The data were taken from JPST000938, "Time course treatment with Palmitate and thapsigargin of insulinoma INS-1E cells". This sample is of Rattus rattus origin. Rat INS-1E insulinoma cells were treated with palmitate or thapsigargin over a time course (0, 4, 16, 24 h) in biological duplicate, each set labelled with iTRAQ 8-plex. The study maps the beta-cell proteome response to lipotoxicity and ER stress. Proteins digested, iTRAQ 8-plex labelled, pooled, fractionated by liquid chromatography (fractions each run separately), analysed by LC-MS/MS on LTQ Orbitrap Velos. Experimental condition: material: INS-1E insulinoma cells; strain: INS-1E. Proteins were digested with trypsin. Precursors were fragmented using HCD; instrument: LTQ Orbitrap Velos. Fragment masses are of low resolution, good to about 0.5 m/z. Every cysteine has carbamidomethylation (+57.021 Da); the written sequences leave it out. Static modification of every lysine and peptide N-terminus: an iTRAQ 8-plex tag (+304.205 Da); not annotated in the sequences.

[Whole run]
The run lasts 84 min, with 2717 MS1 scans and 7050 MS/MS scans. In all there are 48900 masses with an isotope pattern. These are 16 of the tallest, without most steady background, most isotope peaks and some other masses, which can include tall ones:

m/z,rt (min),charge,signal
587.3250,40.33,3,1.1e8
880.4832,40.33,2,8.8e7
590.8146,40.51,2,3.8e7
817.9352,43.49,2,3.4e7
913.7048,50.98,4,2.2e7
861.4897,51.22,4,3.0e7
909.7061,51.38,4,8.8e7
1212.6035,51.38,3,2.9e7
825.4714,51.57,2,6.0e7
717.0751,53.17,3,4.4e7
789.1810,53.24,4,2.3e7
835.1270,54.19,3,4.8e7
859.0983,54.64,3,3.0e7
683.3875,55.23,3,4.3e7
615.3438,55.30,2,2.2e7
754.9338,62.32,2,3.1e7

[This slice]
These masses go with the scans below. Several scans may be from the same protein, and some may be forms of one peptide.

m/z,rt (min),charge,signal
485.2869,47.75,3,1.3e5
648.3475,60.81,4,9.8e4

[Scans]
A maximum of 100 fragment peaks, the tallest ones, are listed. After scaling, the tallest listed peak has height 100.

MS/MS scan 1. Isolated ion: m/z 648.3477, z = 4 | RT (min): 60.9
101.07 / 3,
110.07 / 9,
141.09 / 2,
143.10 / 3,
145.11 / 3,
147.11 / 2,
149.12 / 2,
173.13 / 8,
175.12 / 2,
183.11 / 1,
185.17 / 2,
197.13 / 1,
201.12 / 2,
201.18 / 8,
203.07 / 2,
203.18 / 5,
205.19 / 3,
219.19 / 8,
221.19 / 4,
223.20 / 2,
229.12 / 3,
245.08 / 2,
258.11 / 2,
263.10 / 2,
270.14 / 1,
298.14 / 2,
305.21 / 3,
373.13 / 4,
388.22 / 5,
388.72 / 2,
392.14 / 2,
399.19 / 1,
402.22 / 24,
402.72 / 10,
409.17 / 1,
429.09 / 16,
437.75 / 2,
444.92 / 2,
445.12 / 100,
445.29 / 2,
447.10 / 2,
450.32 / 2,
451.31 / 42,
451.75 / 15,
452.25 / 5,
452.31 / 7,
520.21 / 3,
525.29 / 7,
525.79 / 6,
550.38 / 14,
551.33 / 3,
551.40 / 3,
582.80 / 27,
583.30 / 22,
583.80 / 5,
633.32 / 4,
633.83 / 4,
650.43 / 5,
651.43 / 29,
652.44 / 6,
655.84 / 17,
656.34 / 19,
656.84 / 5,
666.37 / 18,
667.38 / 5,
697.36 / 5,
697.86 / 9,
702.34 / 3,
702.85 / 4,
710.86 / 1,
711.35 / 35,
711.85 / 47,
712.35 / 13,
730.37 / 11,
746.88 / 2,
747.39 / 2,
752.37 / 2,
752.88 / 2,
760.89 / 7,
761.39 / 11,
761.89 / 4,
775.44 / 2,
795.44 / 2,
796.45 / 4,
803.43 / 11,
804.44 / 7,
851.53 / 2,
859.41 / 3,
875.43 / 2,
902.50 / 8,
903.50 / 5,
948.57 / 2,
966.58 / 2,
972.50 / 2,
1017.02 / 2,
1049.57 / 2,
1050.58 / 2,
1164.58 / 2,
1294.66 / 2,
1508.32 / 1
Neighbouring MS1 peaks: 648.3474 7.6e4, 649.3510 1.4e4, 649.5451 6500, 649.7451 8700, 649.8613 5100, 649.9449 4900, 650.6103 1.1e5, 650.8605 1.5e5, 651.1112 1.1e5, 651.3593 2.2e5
Match: TDEPGVFILDLLEGGLAAQDGR (prob. 50%)
Marked peaks:
402.72: b5++
650.43: b3
730.37: y7
747.39: b4
902.50: b14++
1049.57: b18-H2O++

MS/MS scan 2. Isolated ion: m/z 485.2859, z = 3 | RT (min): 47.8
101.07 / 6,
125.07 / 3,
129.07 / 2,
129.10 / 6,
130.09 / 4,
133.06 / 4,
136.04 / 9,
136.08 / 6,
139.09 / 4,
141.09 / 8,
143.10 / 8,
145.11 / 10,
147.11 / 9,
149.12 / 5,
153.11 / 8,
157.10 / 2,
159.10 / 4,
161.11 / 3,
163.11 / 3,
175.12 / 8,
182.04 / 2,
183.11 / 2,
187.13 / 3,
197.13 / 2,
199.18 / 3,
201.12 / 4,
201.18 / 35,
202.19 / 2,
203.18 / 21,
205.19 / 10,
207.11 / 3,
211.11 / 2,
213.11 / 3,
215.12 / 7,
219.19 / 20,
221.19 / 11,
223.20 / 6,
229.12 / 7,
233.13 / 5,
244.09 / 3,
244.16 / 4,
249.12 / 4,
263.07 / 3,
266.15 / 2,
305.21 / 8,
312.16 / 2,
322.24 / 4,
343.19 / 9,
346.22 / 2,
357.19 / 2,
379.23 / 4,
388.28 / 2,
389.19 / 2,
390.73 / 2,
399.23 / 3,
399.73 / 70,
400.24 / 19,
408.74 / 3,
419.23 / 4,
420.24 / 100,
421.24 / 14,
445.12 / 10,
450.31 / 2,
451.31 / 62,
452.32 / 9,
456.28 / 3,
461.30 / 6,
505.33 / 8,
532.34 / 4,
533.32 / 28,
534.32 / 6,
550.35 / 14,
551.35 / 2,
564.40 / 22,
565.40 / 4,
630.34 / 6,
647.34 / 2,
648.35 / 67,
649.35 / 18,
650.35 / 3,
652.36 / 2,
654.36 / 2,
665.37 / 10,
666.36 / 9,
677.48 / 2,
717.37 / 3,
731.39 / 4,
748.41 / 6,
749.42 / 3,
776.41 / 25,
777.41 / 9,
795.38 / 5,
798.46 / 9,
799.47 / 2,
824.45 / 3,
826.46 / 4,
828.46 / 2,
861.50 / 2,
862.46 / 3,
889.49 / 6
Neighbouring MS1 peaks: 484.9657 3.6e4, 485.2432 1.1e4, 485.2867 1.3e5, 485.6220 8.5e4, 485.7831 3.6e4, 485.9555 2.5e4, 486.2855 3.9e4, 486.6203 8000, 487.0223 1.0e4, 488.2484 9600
Match: NDNELLK (prob. 75%)
Marked peaks:
419.23: b1
451.31: y1
452.32: y1 13C
564.40: y2
565.40: y2 13C
630.34: b3-H2O
648.35: b3
649.35: b3 13C

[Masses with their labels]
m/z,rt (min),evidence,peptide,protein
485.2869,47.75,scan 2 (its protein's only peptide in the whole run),NDNELLK (uncertain),"Ctdspl2, if the peptide is right (rests on one peptide)"
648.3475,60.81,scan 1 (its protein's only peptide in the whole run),TDEPGVFILDLLEGGLAAQDGR (only a guess),"Lnx2, if the peptide is right (rests on one peptide)"